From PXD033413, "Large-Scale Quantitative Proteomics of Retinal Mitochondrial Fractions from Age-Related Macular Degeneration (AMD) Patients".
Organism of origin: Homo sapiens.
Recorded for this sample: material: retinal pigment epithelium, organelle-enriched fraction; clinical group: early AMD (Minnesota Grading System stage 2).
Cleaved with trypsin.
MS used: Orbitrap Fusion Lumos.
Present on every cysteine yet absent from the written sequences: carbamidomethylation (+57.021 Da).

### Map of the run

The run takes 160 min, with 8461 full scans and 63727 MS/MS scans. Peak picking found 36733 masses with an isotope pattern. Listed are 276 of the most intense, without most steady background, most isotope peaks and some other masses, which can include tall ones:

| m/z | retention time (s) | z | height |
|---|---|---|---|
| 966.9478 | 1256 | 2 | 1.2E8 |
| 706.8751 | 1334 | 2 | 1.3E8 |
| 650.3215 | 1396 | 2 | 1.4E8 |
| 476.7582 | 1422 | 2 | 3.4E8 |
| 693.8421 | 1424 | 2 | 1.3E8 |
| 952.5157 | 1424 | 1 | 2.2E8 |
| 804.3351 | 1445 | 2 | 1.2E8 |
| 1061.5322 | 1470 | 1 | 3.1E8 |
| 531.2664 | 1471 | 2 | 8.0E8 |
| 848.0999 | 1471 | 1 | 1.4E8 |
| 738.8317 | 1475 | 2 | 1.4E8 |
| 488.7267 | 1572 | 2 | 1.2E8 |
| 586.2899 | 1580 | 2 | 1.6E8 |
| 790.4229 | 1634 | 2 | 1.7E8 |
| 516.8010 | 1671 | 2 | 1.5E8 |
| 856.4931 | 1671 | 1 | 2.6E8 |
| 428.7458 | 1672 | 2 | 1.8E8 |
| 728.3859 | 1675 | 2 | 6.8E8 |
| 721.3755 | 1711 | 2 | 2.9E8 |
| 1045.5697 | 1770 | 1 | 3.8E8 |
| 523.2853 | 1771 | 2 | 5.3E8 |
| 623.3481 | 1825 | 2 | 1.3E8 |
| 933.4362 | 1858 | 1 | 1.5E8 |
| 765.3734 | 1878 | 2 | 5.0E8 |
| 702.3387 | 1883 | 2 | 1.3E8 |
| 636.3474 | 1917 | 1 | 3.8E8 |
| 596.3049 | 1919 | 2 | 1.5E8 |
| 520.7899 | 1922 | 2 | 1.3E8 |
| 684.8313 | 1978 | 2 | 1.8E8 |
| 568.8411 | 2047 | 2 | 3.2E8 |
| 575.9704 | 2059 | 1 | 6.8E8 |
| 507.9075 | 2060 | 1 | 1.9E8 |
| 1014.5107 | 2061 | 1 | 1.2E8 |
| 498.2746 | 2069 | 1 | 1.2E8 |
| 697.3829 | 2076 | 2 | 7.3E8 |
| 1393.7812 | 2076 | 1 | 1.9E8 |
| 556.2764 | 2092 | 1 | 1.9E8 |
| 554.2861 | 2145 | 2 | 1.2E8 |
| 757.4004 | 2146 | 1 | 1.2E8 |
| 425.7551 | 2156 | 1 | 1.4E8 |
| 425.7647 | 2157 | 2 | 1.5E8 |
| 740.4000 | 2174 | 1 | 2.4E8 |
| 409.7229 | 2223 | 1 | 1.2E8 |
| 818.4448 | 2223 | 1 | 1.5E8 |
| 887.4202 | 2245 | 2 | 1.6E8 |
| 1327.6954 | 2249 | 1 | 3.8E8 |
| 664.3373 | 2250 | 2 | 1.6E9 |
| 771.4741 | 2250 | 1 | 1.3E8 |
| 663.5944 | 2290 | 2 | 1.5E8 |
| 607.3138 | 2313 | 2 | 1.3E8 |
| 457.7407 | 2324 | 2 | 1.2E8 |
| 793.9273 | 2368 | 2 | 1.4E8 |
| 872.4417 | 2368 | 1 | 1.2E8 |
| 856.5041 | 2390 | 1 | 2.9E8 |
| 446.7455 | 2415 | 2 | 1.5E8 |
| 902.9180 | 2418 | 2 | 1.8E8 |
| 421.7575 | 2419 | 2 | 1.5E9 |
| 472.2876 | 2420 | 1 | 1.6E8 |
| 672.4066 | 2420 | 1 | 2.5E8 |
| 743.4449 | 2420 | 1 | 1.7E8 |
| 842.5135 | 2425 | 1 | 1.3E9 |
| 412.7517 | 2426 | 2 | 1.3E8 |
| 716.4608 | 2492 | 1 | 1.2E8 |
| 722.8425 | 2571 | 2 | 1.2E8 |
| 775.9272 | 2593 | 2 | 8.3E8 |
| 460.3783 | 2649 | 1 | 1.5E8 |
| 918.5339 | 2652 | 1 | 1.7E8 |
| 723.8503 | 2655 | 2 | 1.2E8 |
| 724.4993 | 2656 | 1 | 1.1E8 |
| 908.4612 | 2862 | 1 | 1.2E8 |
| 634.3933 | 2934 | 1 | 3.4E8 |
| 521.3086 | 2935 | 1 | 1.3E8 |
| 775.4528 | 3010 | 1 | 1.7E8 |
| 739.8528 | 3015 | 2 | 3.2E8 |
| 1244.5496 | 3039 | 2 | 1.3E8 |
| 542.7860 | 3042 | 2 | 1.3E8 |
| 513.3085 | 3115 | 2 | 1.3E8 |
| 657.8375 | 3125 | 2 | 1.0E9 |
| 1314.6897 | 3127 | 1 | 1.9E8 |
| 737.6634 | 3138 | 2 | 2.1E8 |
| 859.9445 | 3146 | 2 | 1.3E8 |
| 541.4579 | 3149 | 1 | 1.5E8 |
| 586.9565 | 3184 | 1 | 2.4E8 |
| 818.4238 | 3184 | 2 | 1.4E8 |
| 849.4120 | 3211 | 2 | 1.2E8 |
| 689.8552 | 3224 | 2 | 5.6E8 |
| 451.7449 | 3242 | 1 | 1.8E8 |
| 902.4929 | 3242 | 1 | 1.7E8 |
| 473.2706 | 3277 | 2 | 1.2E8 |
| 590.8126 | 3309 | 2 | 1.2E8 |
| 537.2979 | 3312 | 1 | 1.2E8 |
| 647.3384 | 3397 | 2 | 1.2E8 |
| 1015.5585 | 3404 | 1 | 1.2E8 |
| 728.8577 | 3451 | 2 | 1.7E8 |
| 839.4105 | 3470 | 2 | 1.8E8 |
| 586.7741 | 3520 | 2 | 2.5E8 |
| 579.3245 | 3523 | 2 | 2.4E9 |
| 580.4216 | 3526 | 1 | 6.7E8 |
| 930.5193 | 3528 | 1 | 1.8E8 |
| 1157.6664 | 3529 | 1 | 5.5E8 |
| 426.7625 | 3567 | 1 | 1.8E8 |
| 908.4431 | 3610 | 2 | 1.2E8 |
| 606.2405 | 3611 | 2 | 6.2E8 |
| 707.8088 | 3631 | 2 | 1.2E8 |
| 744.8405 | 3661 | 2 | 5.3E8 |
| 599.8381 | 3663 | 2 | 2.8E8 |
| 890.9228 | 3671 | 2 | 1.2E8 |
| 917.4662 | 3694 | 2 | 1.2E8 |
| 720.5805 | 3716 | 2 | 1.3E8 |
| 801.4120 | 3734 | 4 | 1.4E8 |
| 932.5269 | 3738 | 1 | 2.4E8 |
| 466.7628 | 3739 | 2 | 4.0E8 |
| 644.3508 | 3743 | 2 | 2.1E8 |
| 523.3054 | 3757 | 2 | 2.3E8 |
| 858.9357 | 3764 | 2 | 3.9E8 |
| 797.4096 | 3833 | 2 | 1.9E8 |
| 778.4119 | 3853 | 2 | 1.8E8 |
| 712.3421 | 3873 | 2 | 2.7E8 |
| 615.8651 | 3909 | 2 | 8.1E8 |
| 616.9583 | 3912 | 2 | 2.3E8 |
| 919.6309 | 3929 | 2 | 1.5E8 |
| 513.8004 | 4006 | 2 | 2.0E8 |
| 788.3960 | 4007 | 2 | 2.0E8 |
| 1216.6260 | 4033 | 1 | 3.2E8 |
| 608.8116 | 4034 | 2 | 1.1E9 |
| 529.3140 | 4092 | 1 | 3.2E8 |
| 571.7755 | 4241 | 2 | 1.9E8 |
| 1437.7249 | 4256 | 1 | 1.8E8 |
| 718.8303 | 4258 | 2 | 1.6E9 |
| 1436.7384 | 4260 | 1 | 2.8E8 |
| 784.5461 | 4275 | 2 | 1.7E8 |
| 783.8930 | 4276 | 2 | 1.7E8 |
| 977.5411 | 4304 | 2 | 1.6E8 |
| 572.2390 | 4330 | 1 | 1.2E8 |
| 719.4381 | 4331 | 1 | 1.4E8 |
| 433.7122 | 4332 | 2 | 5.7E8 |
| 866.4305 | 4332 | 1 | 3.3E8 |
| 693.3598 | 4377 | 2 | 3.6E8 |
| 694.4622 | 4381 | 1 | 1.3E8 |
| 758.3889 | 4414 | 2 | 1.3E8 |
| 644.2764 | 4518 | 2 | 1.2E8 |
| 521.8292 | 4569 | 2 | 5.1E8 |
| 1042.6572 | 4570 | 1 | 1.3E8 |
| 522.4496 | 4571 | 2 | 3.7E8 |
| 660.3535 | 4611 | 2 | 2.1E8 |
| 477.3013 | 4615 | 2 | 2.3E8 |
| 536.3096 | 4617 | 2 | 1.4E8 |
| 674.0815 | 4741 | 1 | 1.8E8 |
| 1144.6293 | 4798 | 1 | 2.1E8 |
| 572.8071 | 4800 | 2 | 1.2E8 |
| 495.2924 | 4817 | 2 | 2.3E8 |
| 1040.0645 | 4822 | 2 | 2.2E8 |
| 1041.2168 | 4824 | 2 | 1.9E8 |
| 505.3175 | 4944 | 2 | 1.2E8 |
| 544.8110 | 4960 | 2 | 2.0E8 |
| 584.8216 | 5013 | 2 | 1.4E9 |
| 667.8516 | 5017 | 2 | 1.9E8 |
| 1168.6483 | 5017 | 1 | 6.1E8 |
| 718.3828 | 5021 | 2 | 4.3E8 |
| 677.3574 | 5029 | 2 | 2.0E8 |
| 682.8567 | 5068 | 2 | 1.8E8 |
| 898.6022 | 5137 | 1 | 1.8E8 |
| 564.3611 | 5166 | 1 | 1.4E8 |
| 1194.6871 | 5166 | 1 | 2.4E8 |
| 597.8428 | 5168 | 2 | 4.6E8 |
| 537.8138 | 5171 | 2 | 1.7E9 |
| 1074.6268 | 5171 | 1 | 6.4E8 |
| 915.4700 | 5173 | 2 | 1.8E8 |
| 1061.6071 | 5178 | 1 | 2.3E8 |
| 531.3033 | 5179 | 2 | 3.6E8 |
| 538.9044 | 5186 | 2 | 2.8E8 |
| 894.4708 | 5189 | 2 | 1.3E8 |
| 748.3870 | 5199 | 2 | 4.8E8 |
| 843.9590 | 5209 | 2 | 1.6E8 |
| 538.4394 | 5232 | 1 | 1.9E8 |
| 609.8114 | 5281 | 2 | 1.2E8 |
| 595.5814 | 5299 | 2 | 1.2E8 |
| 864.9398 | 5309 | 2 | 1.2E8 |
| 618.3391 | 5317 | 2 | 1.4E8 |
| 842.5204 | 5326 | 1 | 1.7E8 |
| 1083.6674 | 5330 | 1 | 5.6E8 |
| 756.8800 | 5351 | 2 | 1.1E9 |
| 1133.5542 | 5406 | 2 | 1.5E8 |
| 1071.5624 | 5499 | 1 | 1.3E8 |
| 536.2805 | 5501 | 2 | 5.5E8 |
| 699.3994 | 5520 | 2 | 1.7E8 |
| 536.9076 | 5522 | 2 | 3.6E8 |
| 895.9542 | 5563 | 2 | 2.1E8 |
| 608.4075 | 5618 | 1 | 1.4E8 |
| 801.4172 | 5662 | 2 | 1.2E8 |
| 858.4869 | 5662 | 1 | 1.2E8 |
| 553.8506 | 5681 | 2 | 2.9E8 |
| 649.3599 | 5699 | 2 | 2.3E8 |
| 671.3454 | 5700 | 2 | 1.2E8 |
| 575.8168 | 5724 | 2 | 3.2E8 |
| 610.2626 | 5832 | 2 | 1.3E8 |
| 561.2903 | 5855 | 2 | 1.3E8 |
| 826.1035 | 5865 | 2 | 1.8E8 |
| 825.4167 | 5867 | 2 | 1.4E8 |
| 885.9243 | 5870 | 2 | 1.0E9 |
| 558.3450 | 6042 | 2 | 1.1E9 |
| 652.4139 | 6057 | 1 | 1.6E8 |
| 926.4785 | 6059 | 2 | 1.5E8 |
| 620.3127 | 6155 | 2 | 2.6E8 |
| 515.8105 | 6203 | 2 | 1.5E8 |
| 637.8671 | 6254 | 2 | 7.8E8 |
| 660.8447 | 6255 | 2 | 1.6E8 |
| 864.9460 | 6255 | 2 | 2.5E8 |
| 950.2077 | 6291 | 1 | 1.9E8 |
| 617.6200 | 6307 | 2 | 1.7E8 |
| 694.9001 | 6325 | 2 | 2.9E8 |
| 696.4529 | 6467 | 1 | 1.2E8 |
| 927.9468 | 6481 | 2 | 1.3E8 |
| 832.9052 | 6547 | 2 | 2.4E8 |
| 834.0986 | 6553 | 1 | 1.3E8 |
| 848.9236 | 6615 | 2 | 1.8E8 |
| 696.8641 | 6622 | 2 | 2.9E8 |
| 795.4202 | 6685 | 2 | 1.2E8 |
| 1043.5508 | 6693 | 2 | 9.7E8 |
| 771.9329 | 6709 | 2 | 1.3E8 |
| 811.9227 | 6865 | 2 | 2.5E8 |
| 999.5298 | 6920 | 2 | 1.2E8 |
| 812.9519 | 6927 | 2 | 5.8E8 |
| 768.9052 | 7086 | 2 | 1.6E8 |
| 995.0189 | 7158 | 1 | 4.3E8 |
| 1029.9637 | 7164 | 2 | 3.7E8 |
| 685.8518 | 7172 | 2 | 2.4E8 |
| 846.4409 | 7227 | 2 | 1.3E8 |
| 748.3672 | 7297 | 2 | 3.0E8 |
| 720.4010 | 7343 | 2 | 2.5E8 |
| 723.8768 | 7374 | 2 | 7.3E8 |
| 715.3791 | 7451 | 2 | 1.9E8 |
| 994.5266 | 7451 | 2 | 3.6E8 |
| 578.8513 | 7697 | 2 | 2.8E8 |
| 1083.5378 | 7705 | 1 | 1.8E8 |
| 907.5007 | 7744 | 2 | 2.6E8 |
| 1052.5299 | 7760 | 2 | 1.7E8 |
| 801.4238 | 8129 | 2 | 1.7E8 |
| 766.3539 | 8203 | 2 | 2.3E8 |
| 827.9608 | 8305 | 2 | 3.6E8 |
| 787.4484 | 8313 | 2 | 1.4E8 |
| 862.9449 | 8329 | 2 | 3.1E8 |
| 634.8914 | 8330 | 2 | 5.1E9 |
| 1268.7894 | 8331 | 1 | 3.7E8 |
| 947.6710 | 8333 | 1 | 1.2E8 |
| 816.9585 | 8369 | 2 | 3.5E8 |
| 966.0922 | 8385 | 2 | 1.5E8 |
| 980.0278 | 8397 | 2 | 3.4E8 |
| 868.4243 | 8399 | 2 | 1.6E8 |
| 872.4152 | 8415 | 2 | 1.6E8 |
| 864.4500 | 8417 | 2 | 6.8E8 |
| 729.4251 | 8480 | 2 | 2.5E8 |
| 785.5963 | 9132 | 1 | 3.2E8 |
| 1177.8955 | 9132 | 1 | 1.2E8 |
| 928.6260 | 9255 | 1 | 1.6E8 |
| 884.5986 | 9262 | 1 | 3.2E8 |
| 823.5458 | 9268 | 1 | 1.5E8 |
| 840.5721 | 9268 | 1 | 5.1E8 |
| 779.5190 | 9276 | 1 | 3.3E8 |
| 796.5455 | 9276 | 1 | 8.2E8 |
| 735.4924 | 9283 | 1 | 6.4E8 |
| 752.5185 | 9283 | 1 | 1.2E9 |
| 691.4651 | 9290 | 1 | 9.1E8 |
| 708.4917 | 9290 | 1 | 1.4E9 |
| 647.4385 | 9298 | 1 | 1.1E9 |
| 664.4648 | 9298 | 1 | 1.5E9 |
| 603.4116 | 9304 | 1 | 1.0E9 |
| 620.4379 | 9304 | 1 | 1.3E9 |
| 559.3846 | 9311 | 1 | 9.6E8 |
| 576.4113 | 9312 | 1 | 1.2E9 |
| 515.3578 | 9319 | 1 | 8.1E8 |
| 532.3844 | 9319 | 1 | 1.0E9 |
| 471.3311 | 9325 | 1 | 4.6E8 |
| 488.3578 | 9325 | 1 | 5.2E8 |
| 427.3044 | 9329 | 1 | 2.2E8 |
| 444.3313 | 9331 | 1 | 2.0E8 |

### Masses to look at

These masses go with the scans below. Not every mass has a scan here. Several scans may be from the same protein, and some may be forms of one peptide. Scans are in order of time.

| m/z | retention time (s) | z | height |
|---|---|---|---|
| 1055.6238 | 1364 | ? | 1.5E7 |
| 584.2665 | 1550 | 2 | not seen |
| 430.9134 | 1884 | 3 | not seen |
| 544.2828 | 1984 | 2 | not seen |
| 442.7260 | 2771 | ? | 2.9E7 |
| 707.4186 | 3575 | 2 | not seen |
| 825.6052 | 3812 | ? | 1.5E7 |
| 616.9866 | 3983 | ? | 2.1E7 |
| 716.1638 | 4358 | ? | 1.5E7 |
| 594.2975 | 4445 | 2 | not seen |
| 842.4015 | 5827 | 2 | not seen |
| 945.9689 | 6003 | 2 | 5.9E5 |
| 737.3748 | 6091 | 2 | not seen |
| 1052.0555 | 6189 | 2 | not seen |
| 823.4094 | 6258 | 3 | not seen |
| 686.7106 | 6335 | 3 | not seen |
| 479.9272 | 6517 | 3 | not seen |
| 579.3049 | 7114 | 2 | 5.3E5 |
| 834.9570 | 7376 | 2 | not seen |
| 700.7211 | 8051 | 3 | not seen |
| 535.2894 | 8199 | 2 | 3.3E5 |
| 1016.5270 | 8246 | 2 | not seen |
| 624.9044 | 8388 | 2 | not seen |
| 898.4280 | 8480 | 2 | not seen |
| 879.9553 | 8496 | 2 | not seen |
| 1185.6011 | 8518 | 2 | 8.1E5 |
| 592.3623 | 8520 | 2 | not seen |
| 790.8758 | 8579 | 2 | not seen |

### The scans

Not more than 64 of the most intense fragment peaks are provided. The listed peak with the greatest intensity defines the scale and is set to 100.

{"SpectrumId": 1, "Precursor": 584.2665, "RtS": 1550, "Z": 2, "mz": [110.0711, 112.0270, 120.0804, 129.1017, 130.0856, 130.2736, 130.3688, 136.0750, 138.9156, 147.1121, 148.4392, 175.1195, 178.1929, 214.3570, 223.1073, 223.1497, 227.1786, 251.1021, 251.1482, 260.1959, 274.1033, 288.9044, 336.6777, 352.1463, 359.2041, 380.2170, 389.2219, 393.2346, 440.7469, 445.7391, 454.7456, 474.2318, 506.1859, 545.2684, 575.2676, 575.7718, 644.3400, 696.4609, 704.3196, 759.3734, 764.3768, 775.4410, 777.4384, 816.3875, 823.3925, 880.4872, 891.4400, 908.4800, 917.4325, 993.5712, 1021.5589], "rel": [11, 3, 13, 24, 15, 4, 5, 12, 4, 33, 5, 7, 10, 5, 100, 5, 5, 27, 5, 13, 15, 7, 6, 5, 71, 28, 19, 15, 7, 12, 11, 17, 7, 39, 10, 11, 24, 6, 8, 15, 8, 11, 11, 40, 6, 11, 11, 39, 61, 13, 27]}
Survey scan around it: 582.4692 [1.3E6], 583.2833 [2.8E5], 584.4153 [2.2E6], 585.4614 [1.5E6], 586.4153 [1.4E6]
Best hit: SYTGDVADPSR (confidence 0.99)
Protein: Pyruvate carboxylase, mitochondrial (PC, P11498)
What each peak is: Imm-Y at 136.0750 | y_1 at 175.1195 | a_2 at 223.1073 | b_2 at 251.1021 | int(TGD) at 274.1033 | b_3 at 352.1463 | y_3 at 359.2041 | y_4 at 474.2318 | b_5-H2O at 506.1859 | y_5 at 545.2684 | parent-H2O²⁺ at 575.2676 | parent-H2O²⁺ isotope at 575.7718 | y_6 at 644.3400 | y_7 at 759.3734 | y_8 at 816.3875 | y_9 at 917.4325

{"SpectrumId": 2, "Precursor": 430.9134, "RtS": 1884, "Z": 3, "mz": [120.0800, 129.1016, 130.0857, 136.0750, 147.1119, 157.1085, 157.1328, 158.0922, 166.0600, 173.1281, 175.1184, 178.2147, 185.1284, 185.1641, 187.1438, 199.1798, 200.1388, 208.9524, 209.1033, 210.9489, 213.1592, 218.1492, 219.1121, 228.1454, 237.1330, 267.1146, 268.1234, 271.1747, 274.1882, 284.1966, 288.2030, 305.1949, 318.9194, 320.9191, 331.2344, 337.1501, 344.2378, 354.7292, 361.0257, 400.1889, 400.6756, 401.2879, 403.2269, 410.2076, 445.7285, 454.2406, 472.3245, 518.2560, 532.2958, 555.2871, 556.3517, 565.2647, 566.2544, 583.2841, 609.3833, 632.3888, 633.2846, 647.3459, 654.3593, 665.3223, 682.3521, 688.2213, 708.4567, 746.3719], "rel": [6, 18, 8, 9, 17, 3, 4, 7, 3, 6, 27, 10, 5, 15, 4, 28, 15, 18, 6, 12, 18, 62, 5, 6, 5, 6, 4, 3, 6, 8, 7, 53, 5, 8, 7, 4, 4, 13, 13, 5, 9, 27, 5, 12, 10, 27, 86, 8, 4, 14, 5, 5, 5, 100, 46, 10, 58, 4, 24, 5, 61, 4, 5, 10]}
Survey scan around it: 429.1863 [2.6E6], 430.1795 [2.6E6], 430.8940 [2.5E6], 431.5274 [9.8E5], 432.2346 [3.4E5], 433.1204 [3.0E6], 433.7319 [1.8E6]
Best hit: RAPEEVHALLR (confidence 0.99)
Protein: Protein C-mannosyl-transferase DPY19L3 (DPY19L3, Q6ZPD9)
What each peak is: y_1-H2O at 157.1085 | int(AL-CO) at 157.1328 | y_1-NH3 at 158.0922 | y_1 at 175.1184 | int(AL) at 185.1284 | int(HA) at 209.1033 | b_4-NH3²⁺ at 219.1121 | b_2 at 228.1454 | int(VH) at 237.1330 | y_2-NH3 at 271.1747 | y_2 at 288.2030 | y_5²⁺ at 305.1949 | y_6²⁺ at 354.7292 | y_3 at 401.2879 | b_7²⁺ at 410.2076 | b_8²⁺ at 445.7285 | b_4 at 454.2406 | y_4 at 472.3245 | y_9²⁺ at 532.2958 | a_5 at 555.2871 | b_5-NH3 at 566.2544 | b_5 at 583.2841 | y_5 at 609.3833 | a_6 at 654.3593 | b_6-NH3 at 665.3223 | b_6 at 682.3521 | y_6 at 708.4567
Probable second peptide in the scan: LIDDEVR (2+, m/z 430.23): y_2 at 274.1882 | y_3 at 403.2269 | y_4 at 518.2560 | y_5 at 633.2846 | y_6 at 746.3719

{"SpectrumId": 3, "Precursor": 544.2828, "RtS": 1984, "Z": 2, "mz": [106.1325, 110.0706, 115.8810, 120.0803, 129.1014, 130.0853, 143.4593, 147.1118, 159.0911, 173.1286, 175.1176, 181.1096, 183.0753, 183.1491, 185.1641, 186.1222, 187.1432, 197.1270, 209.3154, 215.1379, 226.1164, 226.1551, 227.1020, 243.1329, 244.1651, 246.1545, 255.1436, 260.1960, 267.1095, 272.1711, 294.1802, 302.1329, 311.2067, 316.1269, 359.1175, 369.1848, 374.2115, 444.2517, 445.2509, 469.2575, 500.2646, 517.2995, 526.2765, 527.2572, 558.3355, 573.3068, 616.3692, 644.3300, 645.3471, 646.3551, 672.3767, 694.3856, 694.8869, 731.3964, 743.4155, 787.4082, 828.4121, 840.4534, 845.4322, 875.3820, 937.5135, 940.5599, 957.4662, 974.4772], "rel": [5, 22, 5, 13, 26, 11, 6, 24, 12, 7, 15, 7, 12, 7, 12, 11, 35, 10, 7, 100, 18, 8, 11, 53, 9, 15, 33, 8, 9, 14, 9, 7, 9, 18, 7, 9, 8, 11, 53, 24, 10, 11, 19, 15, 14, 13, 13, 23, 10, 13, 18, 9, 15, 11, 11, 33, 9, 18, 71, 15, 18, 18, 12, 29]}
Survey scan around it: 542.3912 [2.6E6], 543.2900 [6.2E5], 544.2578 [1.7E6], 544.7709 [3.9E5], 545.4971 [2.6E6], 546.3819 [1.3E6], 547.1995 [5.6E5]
Best hit: LENDVEQLK (confidence 0.98)
Protein: Pleckstrin homology domain-containing family A member 7 (PLEKHA7, Q6IQ23)
What each peak is: y_1-H2O at 129.1014 | y_1-NH3 at 130.0853 | y_1 at 147.1118 | a_2 at 215.1379 | b_2 at 243.1329 | y_2 at 260.1960 | int(END) at 359.1175 | y_4-NH3 at 500.2646 | y_4 at 517.2995 | y_5 at 616.3692 | y_6 at 731.3964 | y_7-NH3 at 828.4121 | y_7 at 845.4322 | y_8-NH3 at 957.4662 | y_8 at 974.4772

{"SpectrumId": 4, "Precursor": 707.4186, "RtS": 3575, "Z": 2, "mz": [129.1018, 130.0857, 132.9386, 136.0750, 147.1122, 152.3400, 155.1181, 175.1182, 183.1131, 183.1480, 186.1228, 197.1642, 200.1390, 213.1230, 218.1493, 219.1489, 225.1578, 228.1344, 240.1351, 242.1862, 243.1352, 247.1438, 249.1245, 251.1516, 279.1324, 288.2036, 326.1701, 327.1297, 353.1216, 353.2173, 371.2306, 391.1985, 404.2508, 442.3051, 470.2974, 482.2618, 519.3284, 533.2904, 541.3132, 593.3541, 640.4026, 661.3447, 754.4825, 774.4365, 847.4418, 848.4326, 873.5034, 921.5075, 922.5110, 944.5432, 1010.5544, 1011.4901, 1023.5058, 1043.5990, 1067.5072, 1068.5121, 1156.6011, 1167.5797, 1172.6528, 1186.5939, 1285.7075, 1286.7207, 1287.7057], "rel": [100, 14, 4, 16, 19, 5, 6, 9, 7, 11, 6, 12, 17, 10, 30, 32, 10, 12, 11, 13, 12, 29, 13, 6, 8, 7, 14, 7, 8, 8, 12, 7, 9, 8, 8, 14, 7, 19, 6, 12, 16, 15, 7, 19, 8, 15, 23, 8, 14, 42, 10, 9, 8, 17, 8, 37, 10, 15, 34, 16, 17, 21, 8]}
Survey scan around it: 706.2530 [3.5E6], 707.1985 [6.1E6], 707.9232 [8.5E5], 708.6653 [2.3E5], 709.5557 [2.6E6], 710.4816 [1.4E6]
Best hit: KLEVAVLQESVAK (confidence 0.99)
Protein: Proline dehydrogenase 1, mitochondrial (PRODH, O43272)
What each peak is: y_1-H2O at 129.1018 | y_1-NH3 at 130.0857 | y_1 at 147.1122 | y_2-H2O at 200.1390 | y_2 at 218.1493 | b_2-NH3 at 225.1578 | b_2 at 242.1862 | b_3-H2O at 353.2173 | b_3 at 371.2306 | y_4 at 404.2508 | a_4 at 442.3051 | b_4 at 470.2974 | y_5 at 533.2904 | b_6 at 640.4026 | y_6 at 661.3447 | y_7 at 774.4365 | y_8 at 873.5034 | y_9 at 944.5432 | y_10 at 1043.5990 | y_11 at 1172.6528

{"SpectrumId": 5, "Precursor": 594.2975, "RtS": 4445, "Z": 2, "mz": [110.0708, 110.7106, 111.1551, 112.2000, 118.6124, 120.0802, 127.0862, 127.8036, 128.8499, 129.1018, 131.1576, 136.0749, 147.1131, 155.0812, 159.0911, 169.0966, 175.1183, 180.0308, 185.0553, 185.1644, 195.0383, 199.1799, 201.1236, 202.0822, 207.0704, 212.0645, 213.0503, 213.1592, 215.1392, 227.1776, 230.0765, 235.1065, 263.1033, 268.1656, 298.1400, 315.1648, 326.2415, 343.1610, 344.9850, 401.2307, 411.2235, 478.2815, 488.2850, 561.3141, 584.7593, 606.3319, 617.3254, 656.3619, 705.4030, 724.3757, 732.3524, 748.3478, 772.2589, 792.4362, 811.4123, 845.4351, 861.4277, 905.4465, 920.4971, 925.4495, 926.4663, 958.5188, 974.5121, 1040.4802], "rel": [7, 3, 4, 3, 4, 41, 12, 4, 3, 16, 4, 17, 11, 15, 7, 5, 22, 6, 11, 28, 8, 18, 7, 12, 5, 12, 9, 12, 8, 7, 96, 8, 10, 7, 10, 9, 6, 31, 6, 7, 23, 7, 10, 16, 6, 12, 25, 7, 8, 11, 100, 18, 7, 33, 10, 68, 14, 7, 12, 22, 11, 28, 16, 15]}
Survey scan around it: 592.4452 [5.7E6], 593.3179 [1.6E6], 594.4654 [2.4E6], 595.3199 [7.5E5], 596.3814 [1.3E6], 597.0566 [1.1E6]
Best hit: DNLIDEELAR (confidence 0.99)
Protein: Cyclic nucleotide-gated channel alpha-3 (CNGA3, Q16281)
What each peak is: y_1 at 175.1183 | a_2 at 202.0822 | b_2-H2O at 212.0645 | b_2-NH3 at 213.0503 | b_2 at 230.0765 | a_3 at 315.1648 | b_3 at 343.1610 | y_4 at 488.2850 | y_5 at 617.3254 | y_6 at 732.3524 | y_7 at 845.4351 | y_8 at 958.5188
Probable second peptide in the scan: FDNSYSLWR (2+, m/z 594.28): b_2 at 263.1033 | y_4 at 561.3141 | y_5 at 724.3757 | y_6 at 811.4123 | y_7 at 925.4495 | y_8 at 1040.4802

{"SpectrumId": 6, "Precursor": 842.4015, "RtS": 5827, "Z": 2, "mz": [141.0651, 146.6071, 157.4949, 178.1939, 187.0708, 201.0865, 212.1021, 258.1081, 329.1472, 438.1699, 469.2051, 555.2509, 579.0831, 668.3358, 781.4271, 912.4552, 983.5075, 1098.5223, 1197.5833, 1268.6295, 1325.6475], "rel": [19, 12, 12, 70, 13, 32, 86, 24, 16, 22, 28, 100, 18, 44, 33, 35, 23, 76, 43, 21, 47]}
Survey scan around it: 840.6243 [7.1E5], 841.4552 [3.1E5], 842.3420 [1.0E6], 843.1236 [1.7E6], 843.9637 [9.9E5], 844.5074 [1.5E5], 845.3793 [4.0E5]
Best hit: GTAEGAVDAMLLHGQDV (confidence 0.99)
Protein: ER membrane protein complex subunit 1 (EMC1, Q8N766)
What each peak is: b_2-H2O at 141.0651 | int(EG) at 187.0708 | int(AE) at 201.0865 | b_3-H2O at 212.1021 | int(AEG) at 258.1081 | int(AEGA) at 329.1472 | int(HGQD) at 438.1699 | b_6-H2O at 469.2051 | y_5 at 555.2509 | y_6 at 668.3358 | y_7 at 781.4271 | y_8 at 912.4552 | y_10 at 1098.5223 | y_11 at 1197.5833 | y_12 at 1268.6295 | y_13 at 1325.6475

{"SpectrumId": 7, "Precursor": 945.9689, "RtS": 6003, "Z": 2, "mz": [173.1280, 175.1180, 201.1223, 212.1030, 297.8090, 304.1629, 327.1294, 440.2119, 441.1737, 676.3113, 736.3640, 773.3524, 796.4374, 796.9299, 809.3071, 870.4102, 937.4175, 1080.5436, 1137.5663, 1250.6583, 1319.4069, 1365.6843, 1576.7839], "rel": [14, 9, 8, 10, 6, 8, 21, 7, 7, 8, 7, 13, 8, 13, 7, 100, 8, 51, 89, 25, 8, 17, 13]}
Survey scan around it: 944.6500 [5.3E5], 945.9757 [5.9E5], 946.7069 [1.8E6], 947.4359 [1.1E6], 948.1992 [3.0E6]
Best hit: SLNPNDLGPLPPGWEER (confidence 0.99)
Protein: E3 ubiquitin-protein ligase NEDD4-like (NEDD4L, Q96PU5)
What each peak is: a_2 at 173.1280 | y_1 at 175.1180 | b_2 at 201.1223 | int(NP) at 212.1030 | y_2 at 304.1629 | int(PND) at 327.1294 | int(PNDL) at 440.2119 | int(NPND) at 441.1737 | y_5 at 676.3113 | b_7-H2O at 736.3640 | y_6 at 773.3524 | y_7 at 870.4102 | y_9 at 1080.5436 | y_10 at 1137.5663 | y_11 at 1250.6583 | y_12 at 1365.6843 | y_14 at 1576.7839

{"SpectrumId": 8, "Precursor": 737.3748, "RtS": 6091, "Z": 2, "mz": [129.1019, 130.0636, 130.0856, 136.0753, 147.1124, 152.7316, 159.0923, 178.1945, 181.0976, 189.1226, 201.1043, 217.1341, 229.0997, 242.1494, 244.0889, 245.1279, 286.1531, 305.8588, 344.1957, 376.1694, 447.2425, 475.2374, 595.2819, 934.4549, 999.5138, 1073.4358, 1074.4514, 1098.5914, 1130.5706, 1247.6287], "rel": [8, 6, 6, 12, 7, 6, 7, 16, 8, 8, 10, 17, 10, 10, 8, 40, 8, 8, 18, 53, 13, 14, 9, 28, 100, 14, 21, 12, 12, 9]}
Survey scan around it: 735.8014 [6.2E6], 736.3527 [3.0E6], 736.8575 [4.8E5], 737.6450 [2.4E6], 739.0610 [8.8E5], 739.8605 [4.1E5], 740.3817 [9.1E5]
Best hit: MPFVPTNYYTLK (confidence 0.90)
Protein: Aminomethyltransferase, mitochondrial (AMT, P48728)
What each peak is: y_1-H2O at 129.1019 | y_1-NH3 at 130.0856 | Imm-Y at 136.0753 | y_1 at 147.1124 | a_2 at 201.1043 | int(PF-CO) at 217.1341 | b_2 at 229.0997 | int(PF) at 245.1279 | int(PFV) at 344.1957 | b_3 at 376.1694 | a_4 at 447.2425 | b_4 at 475.2374 | y_8 at 999.5138 | y_9 at 1098.5914

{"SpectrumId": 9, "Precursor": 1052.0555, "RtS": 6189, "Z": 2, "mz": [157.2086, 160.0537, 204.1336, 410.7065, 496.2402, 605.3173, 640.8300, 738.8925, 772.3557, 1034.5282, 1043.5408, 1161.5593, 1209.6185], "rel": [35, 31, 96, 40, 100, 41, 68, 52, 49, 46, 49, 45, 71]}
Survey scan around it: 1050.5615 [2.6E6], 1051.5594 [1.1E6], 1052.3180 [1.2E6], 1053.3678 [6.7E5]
Best hit: TGNLRPEEALQALTIYEGK (confidence 0.60)
Protein: Cytoplasmic dynein 1 heavy chain 1 (DYNC1H1, Q14204), if the peptide is right
What each peak is: y_2 at 204.1336 | y_4 at 496.2402 | b_11²⁺ at 605.3173 | b_12²⁺ at 640.8300 | b_14-H2O²⁺ at 738.8925 | parent-NH3²⁺ at 1043.5408 | b_11 at 1209.6185

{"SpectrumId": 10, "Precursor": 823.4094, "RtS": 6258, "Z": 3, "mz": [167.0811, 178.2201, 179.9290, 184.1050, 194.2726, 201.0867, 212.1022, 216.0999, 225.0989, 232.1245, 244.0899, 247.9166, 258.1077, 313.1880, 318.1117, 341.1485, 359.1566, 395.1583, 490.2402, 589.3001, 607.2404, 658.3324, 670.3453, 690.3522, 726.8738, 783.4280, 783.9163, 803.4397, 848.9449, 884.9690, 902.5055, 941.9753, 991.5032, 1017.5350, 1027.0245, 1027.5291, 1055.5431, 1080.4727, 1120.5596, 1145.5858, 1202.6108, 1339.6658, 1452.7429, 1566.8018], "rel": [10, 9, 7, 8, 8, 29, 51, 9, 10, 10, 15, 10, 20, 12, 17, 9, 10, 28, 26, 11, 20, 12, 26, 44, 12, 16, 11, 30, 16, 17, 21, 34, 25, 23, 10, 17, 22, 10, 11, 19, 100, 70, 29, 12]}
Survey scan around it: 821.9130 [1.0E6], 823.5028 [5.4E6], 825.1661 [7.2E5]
Best hit: GTAEGAVDAMLLHGQDVITVSNGGR (confidence 0.99)
Protein: ER membrane protein complex subunit 1 (EMC1, Q8N766)
What each peak is: int(AE) at 201.0867 | b_3-H2O at 212.1022 | int(AEG) at 258.1077 | int(DAM) at 318.1117 | b_4-H2O at 341.1485 | b_4 at 359.1566 | y_5 at 490.2402 | y_6 at 589.3001 | y_13²⁺ at 670.3453 | y_7 at 690.3522 | y_14²⁺ at 726.8738 | y_15²⁺ at 783.4280 | y_8 at 803.4397 | y_16²⁺ at 848.9449 | y_9 at 902.5055 | y_18²⁺ at 941.9753 | y_19²⁺ at 991.5032 | y_10 at 1017.5350 | y_20²⁺ at 1027.0245 | y_20²⁺ isotope at 1027.5291 | y_21²⁺ at 1055.5431 | y_11 at 1145.5858 | y_12 at 1202.6108 | y_13 at 1339.6658 | y_14 at 1452.7429

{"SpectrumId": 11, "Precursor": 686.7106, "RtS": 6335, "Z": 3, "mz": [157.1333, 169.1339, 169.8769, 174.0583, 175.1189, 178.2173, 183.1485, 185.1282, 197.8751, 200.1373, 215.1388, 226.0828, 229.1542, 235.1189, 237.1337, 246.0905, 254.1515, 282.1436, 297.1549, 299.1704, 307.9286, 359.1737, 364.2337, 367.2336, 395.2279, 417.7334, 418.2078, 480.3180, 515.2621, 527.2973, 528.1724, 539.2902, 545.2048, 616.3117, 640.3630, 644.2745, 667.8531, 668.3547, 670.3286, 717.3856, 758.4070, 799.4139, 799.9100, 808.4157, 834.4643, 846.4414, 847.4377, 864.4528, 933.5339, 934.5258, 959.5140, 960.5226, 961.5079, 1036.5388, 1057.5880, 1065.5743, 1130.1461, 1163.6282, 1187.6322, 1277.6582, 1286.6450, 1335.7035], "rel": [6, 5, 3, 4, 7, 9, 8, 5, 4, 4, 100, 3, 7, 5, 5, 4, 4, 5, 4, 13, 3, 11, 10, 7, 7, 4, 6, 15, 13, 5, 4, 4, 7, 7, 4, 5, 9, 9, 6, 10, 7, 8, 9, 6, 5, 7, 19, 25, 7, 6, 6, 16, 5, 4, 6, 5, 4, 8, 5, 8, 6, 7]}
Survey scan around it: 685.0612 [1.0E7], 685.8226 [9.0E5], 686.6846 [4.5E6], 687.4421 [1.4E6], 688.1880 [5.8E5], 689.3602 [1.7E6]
Best hit: LLHYLGHVMVNGPTTPIPV (confidence 0.90)
Protein: Pyruvate carboxylase, mitochondrial (PC, P11498)
What each peak is: y_2 at 215.1388 | b_3 at 364.2337 | b_7²⁺ at 417.7334 | b_4 at 527.2973 | b_12²⁺ at 667.8531 | b_12²⁺ isotope at 668.3547 | b_15-H2O²⁺ at 808.4157 | b_7 at 834.4643 | b_8 at 933.5339 | b_10 at 1163.6282

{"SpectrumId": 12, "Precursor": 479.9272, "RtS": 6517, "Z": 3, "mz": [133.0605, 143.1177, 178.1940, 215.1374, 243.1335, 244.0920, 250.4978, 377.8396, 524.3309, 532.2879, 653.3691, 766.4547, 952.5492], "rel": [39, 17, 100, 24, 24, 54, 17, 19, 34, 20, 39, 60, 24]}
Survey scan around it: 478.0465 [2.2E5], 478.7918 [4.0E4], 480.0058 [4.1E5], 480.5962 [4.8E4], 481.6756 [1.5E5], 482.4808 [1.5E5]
Best hit: DQLESVLEVLHR (confidence 0.90)
Protein: Pleckstrin homology domain-containing family A member 7 (PLEKHA7, Q6IQ23)
What each peak is: int(LE-CO) at 215.1374 | int(LE) at 243.1335 | b_2 at 244.0920 | y_4 at 524.3309 | y_9-H2O²⁺ at 532.2879 | y_5 at 653.3691 | y_6 at 766.4547 | y_8 at 952.5492

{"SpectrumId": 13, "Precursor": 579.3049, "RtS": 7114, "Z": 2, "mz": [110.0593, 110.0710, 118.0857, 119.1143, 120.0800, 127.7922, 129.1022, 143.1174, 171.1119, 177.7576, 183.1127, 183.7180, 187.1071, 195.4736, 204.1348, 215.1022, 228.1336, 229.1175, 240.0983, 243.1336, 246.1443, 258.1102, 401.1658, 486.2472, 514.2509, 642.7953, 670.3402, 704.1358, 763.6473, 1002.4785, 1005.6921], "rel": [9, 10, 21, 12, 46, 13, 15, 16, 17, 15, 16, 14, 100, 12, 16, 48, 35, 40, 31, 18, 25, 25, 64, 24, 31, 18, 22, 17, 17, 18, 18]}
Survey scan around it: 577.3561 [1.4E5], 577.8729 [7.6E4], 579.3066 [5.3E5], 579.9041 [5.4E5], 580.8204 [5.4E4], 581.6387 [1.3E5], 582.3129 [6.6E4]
Best hit: DVEGIVGLEQV (confidence 0.99)
Protein: Myosin-14 (MYH14, Q7Z406)
What each peak is: y_1 at 118.0857 | int(GI-CO) at 143.1174 | int(GI) at 171.1119 | a_2 at 187.1071 | b_2 at 215.1022 | y_2-H2O at 228.1336 | y_2-NH3 at 229.1175 | int(EQ-H2O) at 240.0983 | int(LE) at 243.1336 | y_2 at 246.1443 | int(EQ) at 258.1102 | b_4 at 401.1658 | b_5 at 514.2509 | b_7 at 670.3402

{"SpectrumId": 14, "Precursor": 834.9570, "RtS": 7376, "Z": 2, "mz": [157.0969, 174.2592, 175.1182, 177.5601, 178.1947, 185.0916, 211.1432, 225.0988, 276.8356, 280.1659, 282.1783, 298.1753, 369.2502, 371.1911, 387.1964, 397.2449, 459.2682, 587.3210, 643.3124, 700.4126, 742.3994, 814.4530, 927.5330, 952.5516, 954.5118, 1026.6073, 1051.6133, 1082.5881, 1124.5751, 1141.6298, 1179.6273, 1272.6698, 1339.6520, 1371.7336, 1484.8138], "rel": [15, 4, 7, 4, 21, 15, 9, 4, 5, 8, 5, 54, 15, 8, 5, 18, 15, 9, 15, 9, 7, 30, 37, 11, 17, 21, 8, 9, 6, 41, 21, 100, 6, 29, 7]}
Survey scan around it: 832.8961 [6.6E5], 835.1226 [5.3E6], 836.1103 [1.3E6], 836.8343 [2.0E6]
Best hit: SPLVMDVLNIQGVQR (confidence 0.99)
Protein: Cytoplasmic dynein 1 heavy chain 1 (DYNC1H1, Q14204)
What each peak is: a_2 at 157.0969 | y_1 at 175.1182 | b_2 at 185.0916 | int(PL) at 211.1432 | b_3-H2O at 280.1659 | b_3 at 298.1753 | a_4 at 369.2502 | b_4 at 397.2449 | y_4 at 459.2682 | y_5 at 587.3210 | b_6 at 643.3124 | y_6 at 700.4126 | y_7 at 814.4530 | y_8 at 927.5330 | y_9 at 1026.6073 | b_10 at 1082.5881 | y_10 at 1141.6298 | y_11 at 1272.6698 | y_12 at 1371.7336 | y_13 at 1484.8138

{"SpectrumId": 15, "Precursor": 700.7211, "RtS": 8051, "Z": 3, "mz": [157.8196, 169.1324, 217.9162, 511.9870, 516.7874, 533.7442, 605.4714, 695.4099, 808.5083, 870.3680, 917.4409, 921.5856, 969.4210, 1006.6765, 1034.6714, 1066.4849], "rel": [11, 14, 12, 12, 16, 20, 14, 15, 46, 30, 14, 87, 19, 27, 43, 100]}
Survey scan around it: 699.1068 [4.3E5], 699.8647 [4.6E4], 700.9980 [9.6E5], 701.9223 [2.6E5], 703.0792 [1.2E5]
Best hit: RPILQSLLLPVMDQDYAK (confidence 0.90)
Protein: ER membrane protein complex subunit 1 (EMC1, Q8N766)
What each peak is: y_9²⁺ at 533.7442 | b_6 at 695.4099 | b_7 at 808.5083 | y_7 at 870.3680 | b_8 at 921.5856 | y_8 at 969.4210 | a_9 at 1006.6765 | b_9 at 1034.6714 | y_9 at 1066.4849

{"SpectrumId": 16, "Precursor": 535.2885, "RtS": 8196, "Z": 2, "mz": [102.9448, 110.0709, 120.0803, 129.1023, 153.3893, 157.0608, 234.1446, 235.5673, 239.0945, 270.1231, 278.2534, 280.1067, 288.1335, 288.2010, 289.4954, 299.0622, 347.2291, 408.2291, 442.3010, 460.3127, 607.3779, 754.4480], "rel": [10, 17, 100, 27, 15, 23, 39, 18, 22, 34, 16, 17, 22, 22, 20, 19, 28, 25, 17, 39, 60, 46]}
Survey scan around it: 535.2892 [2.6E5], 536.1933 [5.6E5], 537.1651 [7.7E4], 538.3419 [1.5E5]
Best hit: EWFFLLSK (confidence 0.65) or EWFFLISK (confidence 0.30)
Protein: E3 ubiquitin-protein ligase NEDD4-like (NEDD4L, Q96PU5) (or a close relative)
What each peak is (first sequence): Imm-F at 120.0803 | y_1-H2O at 129.1023 | y_2 at 234.1446 | a_2 at 288.1335 | y_3 at 347.2291 | int(FFL) at 408.2291 | y_4-H2O at 442.3010 | y_4 at 460.3127 | y_5 at 607.3779 | y_6 at 754.4480

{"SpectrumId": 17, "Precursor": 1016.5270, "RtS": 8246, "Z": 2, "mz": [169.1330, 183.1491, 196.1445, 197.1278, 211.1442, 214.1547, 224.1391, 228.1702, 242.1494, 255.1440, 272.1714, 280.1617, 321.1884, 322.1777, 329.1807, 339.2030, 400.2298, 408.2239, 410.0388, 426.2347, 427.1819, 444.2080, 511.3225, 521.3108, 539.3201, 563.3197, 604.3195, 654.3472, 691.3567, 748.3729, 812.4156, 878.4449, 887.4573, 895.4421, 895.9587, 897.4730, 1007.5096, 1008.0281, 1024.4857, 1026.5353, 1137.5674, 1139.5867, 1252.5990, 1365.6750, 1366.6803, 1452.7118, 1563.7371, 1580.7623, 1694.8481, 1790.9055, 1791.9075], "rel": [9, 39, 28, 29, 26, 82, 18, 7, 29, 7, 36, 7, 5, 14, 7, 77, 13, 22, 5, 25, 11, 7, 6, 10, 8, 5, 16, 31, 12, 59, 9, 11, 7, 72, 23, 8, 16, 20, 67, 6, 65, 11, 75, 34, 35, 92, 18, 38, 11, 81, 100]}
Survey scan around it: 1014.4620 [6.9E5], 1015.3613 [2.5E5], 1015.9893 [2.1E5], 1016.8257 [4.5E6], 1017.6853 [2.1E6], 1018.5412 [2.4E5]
Best hit: QIPLQSLDLEFGSGFQPR (confidence 0.99)
Protein: ER membrane protein complex subunit 1 (EMC1, Q8N766)
What each peak is: int(IP-CO) at 183.1491 | int(IP) at 211.1442 | a_2 at 214.1547 | b_2-H2O at 224.1391 | b_2 at 242.1494 | y_2-NH3 at 255.1440 | y_2 at 272.1714 | b_3-H2O at 321.1884 | b_3-NH3 at 322.1777 | int(LQS) at 329.1807 | b_3 at 339.2030 | y_3 at 400.2298 | int(PLQS) at 426.2347 | int(QSLD) at 444.2080 | int(PLQSL) at 539.3201 | b_5-NH3 at 563.3197 | y_5 at 604.3195 | int(PLQSLD) at 654.3472 | y_6 at 691.3567 | y_7 at 748.3729 | y_8 at 895.4421 | y_16²⁺ at 895.9587 | y_9 at 1024.4857 | y_10 at 1137.5674 | y_11 at 1252.5990 | y_12 at 1365.6750 | y_12 isotope at 1366.6803 | y_13 at 1452.7118 | y_14-NH3 at 1563.7371 | y_14 at 1580.7623 | y_16 at 1790.9055 | y_16 isotope at 1791.9075

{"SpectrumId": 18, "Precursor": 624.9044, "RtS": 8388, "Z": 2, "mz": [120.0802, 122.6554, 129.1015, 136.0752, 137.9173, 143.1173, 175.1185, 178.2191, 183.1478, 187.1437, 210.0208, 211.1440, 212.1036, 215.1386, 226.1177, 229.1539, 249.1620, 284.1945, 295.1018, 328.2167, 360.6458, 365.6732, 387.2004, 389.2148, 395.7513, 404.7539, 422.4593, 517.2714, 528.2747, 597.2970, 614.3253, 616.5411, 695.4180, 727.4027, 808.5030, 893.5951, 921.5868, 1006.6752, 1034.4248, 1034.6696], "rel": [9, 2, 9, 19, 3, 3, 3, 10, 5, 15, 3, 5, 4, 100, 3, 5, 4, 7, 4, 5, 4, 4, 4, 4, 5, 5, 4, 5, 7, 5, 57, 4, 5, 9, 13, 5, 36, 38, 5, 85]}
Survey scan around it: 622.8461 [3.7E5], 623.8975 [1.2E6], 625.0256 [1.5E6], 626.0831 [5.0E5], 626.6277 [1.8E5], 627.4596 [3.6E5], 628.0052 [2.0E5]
Compared with scan 15, this peptide measures about 851.35 Da lighter. Shared peaks include that scan's b_6, b_7, b_8 and b_9. Shifted by that mass: scan 15's y_9 to 215.1386 (y_2 here).
Best hit: RPILQSLLLPV (confidence 0.65)
Protein: ER membrane protein complex subunit 1 (EMC1, Q8N766), if the peptide is right
What each peak is: int(PI-CO) at 183.1478 | int(PI) at 211.1440 | y_2 at 215.1386 | b_7-H2O²⁺ at 395.7513 | b_7²⁺ at 404.7539 | b_6 at 695.4180 | b_7 at 808.5030 | a_8 at 893.5951 | b_8 at 921.5868 | a_9 at 1006.6752 | b_9 at 1034.6696

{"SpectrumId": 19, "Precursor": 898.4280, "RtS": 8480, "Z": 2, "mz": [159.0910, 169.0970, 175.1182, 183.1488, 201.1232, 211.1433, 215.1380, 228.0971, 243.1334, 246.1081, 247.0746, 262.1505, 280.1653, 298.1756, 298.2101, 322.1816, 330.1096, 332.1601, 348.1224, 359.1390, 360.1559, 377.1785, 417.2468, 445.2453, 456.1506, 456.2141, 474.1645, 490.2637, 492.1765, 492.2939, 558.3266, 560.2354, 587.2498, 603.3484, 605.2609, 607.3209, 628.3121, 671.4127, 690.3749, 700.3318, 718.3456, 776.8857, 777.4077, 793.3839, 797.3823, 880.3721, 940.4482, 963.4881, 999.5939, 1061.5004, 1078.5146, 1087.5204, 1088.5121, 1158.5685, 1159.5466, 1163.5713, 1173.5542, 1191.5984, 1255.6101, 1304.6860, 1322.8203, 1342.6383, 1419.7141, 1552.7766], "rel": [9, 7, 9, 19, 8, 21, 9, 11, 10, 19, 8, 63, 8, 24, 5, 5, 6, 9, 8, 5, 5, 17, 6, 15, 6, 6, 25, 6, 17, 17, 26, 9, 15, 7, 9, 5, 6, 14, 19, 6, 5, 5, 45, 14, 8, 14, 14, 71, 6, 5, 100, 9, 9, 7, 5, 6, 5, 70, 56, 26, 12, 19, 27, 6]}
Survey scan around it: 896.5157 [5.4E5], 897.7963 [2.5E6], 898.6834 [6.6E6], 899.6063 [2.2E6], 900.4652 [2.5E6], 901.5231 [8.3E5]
Best hit: SGTMDLLDWSSLIDSR (confidence 0.99)
Protein: Proline dehydrogenase 1, mitochondrial (PRODH, O43272)
What each peak is: Imm-W at 159.0910 | y_1 at 175.1182 | int(SL) at 201.1232 | b_3-H2O at 228.0971 | b_3 at 246.1081 | int(MD) at 247.0746 | y_2 at 262.1505 | int(TMD-H2O) at 330.1096 | int(TMD) at 348.1224 | b_4-H2O at 359.1390 | y_3-NH3 at 360.1559 | y_3 at 377.1785 | b_5-H2O at 474.1645 | y_4 at 490.2637 | b_5 at 492.1765 | b_6-H2O at 587.2498 | y_5 at 603.3484 | b_6 at 605.2609 | y_6 at 690.3749 | b_7-H2O at 700.3318 | b_7 at 718.3456 | y_7 at 777.4077 | y_8 at 963.4881 | y_9-NH3 at 1061.5004 | y_9 at 1078.5146 | y_10 at 1191.5984 | y_11 at 1304.6860 | y_12 at 1419.7141

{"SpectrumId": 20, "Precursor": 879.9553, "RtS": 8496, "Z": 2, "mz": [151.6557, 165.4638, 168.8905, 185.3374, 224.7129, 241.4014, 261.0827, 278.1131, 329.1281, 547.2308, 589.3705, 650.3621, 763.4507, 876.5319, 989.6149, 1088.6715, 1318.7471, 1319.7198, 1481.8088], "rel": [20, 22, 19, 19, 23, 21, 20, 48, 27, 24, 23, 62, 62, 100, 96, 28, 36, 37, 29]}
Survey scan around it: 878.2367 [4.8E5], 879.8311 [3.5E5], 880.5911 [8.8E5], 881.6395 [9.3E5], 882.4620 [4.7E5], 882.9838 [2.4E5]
Best hit: YNYDDVLLLSQFIR (confidence 0.99)
Protein: Large ribosomal subunit protein mL66 (MRPS18A, Q9NVS2)
What each peak is: b_2-NH3 at 261.0827 | b_2 at 278.1131 | y_5 at 650.3621 | y_6 at 763.4507 | y_7 at 876.5319 | y_8 at 989.6149 | y_9 at 1088.6715 | y_11 at 1318.7471 | y_12 at 1481.8088

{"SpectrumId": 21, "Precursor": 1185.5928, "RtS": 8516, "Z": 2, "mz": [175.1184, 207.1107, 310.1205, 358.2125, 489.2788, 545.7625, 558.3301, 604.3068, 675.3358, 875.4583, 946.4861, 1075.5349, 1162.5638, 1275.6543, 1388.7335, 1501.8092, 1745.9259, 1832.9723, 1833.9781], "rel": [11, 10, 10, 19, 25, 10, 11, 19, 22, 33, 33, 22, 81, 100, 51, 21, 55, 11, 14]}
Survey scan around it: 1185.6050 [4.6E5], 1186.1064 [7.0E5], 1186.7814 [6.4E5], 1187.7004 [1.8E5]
Best hit: AYSDTSPFLILSEASLADLNSR (confidence 0.99)
Protein: Mitochondrial amidoxime-reducing component 1 (MTARC1, Q5VT66)
What each peak is: y_1 at 175.1184 | a_2 at 207.1107 | int(PFL) at 358.2125 | y_4 at 489.2788 | y_5 at 604.3068 | y_6 at 675.3358 | y_8 at 875.4583 | y_9 at 946.4861 | y_10 at 1075.5349 | y_11 at 1162.5638 | y_12 at 1275.6543 | y_13 at 1388.7335 | y_14 at 1501.8092 | y_16 at 1745.9259 | y_17 at 1832.9723 | y_17 isotope at 1833.9781

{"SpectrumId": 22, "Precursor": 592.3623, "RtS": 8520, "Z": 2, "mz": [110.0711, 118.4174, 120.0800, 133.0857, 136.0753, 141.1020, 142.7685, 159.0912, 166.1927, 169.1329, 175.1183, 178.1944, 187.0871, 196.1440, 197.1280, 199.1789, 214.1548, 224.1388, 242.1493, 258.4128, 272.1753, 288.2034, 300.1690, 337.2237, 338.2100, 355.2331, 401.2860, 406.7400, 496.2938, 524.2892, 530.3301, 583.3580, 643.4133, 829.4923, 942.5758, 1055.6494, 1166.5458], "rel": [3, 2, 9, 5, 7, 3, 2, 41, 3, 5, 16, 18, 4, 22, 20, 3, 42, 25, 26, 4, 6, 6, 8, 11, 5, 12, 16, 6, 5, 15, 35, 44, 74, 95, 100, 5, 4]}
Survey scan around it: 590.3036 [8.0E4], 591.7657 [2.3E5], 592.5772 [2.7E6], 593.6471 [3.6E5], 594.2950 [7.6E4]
Best hit: QLLWLELLR (confidence 0.99)
Protein: Proline dehydrogenase 1, mitochondrial (PRODH, O43272)
What each peak is: Imm-W at 159.0912 | y_1 at 175.1183 | a_2 at 214.1548 | b_2-H2O at 224.1388 | b_2 at 242.1493 | int(LW-CO) at 272.1753 | y_2 at 288.2034 | int(LW) at 300.1690 | b_3-H2O at 337.2237 | b_3-NH3 at 338.2100 | b_3 at 355.2331 | y_3 at 401.2860 | y_6-NH3²⁺ at 406.7400 | b_4-NH3 at 524.2892 | y_4 at 530.3301 | parent-H2O²⁺ at 583.3580 | y_5 at 643.4133 | y_6 at 829.4923 | y_7 at 942.5758 | y_8 at 1055.6494

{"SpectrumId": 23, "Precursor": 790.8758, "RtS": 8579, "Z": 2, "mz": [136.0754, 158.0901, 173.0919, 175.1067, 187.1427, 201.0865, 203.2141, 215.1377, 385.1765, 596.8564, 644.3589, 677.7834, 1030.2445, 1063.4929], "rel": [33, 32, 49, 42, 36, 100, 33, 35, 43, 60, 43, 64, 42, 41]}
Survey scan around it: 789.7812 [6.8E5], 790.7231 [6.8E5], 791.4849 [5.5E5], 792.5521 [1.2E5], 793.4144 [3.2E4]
Best hit: AEIEDWFTAETLGV (confidence 0.60)
Protein: Proline dehydrogenase 1, mitochondrial (PRODH, O43272), if the peptide is right
What each peak is: a_2 at 173.0919 | y_2 at 175.1067 | b_2 at 201.0865 | b_9 at 1063.4929

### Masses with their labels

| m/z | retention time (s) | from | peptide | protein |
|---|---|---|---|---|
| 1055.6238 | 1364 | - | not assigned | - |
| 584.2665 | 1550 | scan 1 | SYTGDVADPSR | PC |
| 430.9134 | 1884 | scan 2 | RAPEEVHALLR | DPY19L3 |
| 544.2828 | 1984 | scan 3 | LENDVEQLK | PLEKHA7 |
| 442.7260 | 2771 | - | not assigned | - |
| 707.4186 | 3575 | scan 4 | KLEVAVLQESVAK | PRODH |
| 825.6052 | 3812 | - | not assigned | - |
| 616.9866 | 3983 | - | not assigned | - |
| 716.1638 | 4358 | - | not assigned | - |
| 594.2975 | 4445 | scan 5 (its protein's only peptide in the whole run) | DNLIDEELAR | CNGA3 (rests on one peptide) |
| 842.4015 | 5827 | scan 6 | GTAEGAVDAMLLHGQDV | EMC1 |
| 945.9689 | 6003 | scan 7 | SLNPNDLGPLPPGWEER | NEDD4L |
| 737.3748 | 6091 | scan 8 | MPFVPTNYYTLK | AMT |
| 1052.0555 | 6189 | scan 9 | TGNLRPEEALQALTIYEGK (uncertain) | DYNC1H1, if the peptide is right |
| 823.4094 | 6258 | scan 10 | GTAEGAVDAMLLHGQDVITVSNGGR | EMC1 |
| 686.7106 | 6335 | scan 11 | LLHYLGHVMVNGPTTPIPV | PC |
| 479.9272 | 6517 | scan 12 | DQLESVLEVLHR | PLEKHA7 |
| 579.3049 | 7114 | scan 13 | DVEGIVGLEQV | MYH14 |
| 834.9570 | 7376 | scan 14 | SPLVMDVLNIQGVQR | DYNC1H1 |
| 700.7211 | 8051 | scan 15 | RPILQSLLLPVMDQDYAK | EMC1 |
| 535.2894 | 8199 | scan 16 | EWFFLLSK (I or L uncertain) | NEDD4L (or a close relative) |
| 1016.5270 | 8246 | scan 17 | QIPLQSLDLEFGSGFQPR | EMC1 |
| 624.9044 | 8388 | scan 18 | RPILQSLLLPV (uncertain) | EMC1, if the peptide is right |
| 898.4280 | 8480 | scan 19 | SGTMDLLDWSSLIDSR | PRODH |
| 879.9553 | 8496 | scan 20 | YNYDDVLLLSQFIR | MRPS18A |
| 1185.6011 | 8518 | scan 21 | AYSDTSPFLILSEASLADLNSR | MTARC1 |
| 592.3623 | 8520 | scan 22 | QLLWLELLR | PRODH |
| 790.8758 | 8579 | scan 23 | AEIEDWFTAETLGV (uncertain) | PRODH, if the peptide is right |

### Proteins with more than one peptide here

- Scans 1 and 11: 2 peptides of Pyruvate carboxylase, mitochondrial (PC, P11498). These scans cover residues 500-518 and 705-715 of its 1178 residues.
- Scans 3 and 12: 2 peptides of Pleckstrin homology domain-containing family A member 7 (PLEKHA7, Q6IQ23). These scans cover residues 720-731 and 781-789 of its 1121 residues.
- Scans 4, 19 and 22: 3 peptides of Proline dehydrogenase 1, mitochondrial (PRODH, O43272). These scans cover residues 276-288, 309-324 and 580-588 of its 600 residues. Scan 23 may belong here too.
- Scans 6, 10, 15 and 17: 4 peptides of ER membrane protein complex subunit 1 (EMC1, Q8N766). These scans cover residues 81-105, 258-275 and 621-638 of its 993 residues. Scan 18 may belong here too.
- Scans 7 and 16: 2 peptides of E3 ubiquitin-protein ligase NEDD4-like (NEDD4L, Q96PU5). These scans cover residues 541-557 and 666-673 of its 975 residues. 1 of the peptides could also come from a close relative.